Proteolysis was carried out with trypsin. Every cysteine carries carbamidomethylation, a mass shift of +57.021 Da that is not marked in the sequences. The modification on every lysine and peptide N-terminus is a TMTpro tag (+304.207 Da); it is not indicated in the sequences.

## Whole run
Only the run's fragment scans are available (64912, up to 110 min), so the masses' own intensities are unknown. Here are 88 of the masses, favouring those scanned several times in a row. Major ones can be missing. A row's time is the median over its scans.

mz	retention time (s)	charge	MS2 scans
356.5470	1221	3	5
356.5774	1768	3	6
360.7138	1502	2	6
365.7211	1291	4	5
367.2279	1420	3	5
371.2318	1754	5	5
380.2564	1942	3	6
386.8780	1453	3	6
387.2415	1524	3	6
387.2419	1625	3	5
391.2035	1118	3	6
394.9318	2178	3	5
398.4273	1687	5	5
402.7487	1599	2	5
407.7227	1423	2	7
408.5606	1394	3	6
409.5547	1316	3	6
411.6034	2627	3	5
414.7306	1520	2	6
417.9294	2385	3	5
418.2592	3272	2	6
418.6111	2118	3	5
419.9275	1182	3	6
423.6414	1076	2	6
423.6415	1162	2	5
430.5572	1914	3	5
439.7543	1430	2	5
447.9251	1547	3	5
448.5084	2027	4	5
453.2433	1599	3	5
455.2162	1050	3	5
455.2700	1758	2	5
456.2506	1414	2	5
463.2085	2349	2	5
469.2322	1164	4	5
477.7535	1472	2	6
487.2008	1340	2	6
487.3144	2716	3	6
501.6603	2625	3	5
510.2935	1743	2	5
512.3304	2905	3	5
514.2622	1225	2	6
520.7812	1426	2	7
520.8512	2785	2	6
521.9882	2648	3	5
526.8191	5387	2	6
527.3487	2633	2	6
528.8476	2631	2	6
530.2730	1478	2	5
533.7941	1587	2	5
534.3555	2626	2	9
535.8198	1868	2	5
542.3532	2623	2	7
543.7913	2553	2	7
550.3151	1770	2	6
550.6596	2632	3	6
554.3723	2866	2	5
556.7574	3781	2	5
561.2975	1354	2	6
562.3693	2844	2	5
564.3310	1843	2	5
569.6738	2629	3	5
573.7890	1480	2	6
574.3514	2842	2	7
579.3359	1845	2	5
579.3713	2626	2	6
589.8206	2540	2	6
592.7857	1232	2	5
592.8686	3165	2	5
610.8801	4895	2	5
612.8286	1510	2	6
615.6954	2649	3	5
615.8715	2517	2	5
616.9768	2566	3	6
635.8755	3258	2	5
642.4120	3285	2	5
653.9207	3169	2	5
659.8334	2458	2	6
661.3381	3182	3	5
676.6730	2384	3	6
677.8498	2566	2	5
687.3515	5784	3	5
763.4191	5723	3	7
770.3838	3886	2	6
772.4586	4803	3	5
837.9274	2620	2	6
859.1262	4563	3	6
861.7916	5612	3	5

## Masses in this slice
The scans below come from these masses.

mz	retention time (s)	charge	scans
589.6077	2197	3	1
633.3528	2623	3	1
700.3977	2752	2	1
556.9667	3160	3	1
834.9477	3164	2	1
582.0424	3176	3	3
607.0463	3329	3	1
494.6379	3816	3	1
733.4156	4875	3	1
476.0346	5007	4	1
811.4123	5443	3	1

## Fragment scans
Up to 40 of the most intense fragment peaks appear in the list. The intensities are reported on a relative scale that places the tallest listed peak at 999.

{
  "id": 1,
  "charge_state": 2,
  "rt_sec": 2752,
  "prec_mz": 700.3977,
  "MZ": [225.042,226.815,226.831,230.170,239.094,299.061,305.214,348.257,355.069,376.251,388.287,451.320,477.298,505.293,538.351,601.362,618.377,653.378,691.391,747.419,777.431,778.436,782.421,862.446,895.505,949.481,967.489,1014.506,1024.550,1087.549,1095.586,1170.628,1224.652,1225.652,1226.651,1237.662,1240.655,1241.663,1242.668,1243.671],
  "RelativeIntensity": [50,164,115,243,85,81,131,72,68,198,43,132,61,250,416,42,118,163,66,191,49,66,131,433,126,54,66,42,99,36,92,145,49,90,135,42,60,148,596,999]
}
Candidate: AELEDSK - 99%
Identified fragments:
y1: 451.320
y2: 538.351
y3: 653.378
y4: 782.421
y5: 895.505
y6: 1024.550
b1: 376.251
b2: 505.293
b3: 618.377
b4: 747.419
b5: 862.446
b6: 949.481
a1: 348.257
a2: 477.298
p-H2O(2+): 691.391
intact tag: 305.214

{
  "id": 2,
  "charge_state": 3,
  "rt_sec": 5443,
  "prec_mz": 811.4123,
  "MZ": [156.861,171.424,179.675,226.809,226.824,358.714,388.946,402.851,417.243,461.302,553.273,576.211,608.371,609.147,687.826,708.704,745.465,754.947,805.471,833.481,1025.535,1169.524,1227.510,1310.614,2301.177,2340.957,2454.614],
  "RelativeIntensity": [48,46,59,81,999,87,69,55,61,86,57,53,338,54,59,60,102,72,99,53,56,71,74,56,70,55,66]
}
Candidate: GVFPQMSVLENLEMGAYSR - 90%
Identified fragments:
y5: 553.273
y10: 1169.524
b2: 461.302
b3: 608.371
b5: 833.481

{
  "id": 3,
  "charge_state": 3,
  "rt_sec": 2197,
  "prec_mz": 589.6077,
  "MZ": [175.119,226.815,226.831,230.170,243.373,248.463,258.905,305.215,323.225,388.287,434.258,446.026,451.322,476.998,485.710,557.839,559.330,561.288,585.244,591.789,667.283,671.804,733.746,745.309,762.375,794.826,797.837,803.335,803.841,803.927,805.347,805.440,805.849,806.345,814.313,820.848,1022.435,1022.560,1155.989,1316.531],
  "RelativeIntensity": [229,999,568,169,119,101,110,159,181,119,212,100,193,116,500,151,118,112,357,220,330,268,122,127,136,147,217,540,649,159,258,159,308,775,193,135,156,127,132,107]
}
Candidate: ETFDRNDCYSR - 99%
Identified fragments:
y1: 175.119
y4: 585.244
y6: 814.313
y7(2+): 485.710
y10(2+): 667.283
b1: 434.258
b7(2+): 591.789
b8(2+): 671.804
y10-NH3: 1316.531
intact tag: 305.215

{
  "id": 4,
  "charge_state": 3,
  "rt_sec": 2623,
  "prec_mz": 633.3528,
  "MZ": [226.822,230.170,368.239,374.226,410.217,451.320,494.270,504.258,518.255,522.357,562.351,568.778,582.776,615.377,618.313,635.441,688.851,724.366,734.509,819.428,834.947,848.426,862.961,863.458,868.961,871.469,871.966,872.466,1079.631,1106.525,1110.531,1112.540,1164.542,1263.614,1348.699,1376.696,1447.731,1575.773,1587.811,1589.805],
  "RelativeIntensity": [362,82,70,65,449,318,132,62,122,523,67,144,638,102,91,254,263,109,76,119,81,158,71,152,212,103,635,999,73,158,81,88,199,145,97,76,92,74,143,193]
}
Candidate: GRGQ(+0.98)DSEEVIAK - 90%
Identified fragments:
y1: 451.320
y2: 522.357
y3: 635.441
y4: 734.509
y7: 1079.631
b5: 819.428
b5(2+): 410.217
b7(2+): 518.255
b8: 1164.542
b8(2+): 582.776
b9: 1263.614
b10: 1376.696
b10(2+): 688.851
b11: 1447.731
b11(2+): 724.366
a10: 1348.699

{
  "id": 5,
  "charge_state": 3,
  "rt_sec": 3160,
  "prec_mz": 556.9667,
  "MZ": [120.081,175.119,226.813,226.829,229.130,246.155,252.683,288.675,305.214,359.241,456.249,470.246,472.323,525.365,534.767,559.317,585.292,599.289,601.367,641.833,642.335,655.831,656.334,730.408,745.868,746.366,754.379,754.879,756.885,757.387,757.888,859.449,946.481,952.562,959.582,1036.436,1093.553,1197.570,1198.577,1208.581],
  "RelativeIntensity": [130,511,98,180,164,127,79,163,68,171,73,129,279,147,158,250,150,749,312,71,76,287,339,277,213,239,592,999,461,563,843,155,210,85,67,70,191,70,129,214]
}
Candidate: RDFSEEEIIAR - 99%
Identified fragments:
y1: 175.119
y2: 246.155
y3: 359.241
y4: 472.323
y5: 601.367
y6: 730.408
y7: 859.449
y8: 946.481
y9: 1093.553
y10: 1208.581
b2(2+): 288.675
b5(2+): 470.246
b6(2+): 534.767
b7: 1197.570
b7(2+): 599.289
b8(2+): 655.831
y2-NH3: 229.130
b2-NH3: 559.317
F immonium: 120.081
intact tag: 305.214
b8(2+)+i: 656.334

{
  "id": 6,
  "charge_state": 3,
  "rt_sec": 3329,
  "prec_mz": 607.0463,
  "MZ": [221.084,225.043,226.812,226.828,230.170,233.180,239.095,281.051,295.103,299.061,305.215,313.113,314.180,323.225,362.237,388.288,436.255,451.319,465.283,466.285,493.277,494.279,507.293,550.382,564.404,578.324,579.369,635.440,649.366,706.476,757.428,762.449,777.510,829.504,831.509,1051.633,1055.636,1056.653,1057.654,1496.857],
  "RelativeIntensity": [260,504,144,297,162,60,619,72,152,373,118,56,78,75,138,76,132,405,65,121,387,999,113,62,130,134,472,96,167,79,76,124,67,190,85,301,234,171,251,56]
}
Candidate: no reliable match

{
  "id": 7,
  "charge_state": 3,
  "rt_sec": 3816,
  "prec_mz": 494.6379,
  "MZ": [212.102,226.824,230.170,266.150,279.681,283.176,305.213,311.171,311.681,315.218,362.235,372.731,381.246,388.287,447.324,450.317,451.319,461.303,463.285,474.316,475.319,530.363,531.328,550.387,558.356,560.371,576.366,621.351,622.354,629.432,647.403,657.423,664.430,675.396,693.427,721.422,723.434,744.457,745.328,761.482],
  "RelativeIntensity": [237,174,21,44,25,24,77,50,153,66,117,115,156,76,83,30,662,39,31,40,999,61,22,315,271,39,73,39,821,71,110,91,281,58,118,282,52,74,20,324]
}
Candidate: GLM(+15.99)VPNVK - 99%
Identified fragments:
y1: 451.319
y2: 550.387
y3: 664.430
y4: 761.482
y4(2+): 381.246
b1: 362.235
b2: 475.319
b3: 622.354
b4: 721.422
y3-NH3: 647.403
y4-NH3: 744.457
y4-NH3(2+): 372.731
b3-CH4SO: 558.356
b4-CH4SO: 657.423
a2: 447.324
a4: 693.427
PN internal: 212.102
VPN internal: 311.171
intact tag: 305.213

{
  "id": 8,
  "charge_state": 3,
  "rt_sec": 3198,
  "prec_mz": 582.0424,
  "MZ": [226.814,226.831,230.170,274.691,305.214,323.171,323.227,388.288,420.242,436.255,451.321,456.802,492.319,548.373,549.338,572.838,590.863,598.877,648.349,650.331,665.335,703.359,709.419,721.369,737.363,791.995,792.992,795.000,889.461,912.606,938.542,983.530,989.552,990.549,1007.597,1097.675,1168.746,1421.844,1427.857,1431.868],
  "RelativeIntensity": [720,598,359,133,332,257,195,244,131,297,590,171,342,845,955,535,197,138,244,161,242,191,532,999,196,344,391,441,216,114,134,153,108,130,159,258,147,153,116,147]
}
Candidate: RAIVPAANVPK - 98%
Identified fragments:
y1: 451.321
y2: 548.373
y2(2+): 274.691
b6(2+): 456.802
b7(2+): 492.319
b8: 1097.675
b8(2+): 549.338
b9(2+): 598.877
intact tag: 305.214

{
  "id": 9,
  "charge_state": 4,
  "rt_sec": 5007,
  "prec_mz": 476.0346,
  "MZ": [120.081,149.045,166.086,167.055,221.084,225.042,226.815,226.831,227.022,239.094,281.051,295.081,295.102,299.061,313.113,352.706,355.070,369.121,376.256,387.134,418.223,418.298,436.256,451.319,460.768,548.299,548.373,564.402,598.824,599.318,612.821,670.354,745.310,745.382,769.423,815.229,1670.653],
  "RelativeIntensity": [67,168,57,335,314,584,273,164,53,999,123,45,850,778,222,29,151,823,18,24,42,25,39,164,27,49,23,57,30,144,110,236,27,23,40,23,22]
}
Candidate: RQDMIFEILK - 90%
Identified fragments:
y1: 451.319
y2: 564.402
b3(2+): 352.706
b4(2+): 418.223
b6(2+): 548.299
b7(2+): 612.821
F immonium: 120.081

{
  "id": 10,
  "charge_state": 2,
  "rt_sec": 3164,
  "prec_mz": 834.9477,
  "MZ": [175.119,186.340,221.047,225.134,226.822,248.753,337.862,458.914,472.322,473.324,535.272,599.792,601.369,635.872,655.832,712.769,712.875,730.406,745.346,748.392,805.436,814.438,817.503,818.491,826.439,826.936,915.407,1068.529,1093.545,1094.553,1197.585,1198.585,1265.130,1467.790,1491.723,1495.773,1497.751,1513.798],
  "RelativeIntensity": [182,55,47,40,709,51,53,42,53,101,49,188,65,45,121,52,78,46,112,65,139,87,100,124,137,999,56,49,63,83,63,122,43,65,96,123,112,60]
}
The same neutral mass as scan 5, in a different charge state and at about the same time. The peaks in common include scan 5's b7, b8(2+), y1, y4, y5, y6 and y9.
Candidate: RDFSEEEIIAR - 99%
Identified fragments:
y1: 175.119
y4: 472.322
y5: 601.369
y6: 730.406
y9: 1093.545
b6: 1068.529
b7: 1197.585
b8(2+): 655.832
p-NH3(2+): 826.439
y9+i: 1094.553

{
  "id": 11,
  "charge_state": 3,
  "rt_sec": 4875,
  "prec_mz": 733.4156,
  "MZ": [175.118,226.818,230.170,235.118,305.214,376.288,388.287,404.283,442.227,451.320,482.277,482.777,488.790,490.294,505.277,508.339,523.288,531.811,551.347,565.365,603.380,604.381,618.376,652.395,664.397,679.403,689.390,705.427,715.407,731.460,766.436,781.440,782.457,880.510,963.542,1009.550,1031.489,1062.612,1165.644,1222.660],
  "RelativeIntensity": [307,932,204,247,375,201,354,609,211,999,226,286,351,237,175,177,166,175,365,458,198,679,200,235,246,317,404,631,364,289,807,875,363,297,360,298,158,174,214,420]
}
Candidate: VFTEVT(+27.99)VGGPLSNNK - 90%
Identified fragments:
y1: 451.320
y2: 565.365
y3: 679.403
y4: 766.436
y6(2+): 488.790
b1: 404.283
b2: 551.347
b3: 652.395
b4: 781.440
b5: 880.510
b6: 1009.550
b8: 1165.644
b9: 1222.660
a1: 376.288
intact tag: 305.214

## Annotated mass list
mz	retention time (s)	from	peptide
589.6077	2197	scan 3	ETFDRNDCYSR
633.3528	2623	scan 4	GRGQ(+0.98)DSEEVIAK
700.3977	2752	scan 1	AELEDSK
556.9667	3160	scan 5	RDFSEEEIIAR
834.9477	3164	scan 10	RDFSEEEIIAR
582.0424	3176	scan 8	RAIVPAANVPK
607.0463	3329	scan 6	unassigned
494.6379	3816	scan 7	GLM(+15.99)VPNVK
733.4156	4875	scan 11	VFTEVT(+27.99)VGGPLSNNK
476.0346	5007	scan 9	RQDMIFEILK
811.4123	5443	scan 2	GVFPQMSVLENLEMGAYSR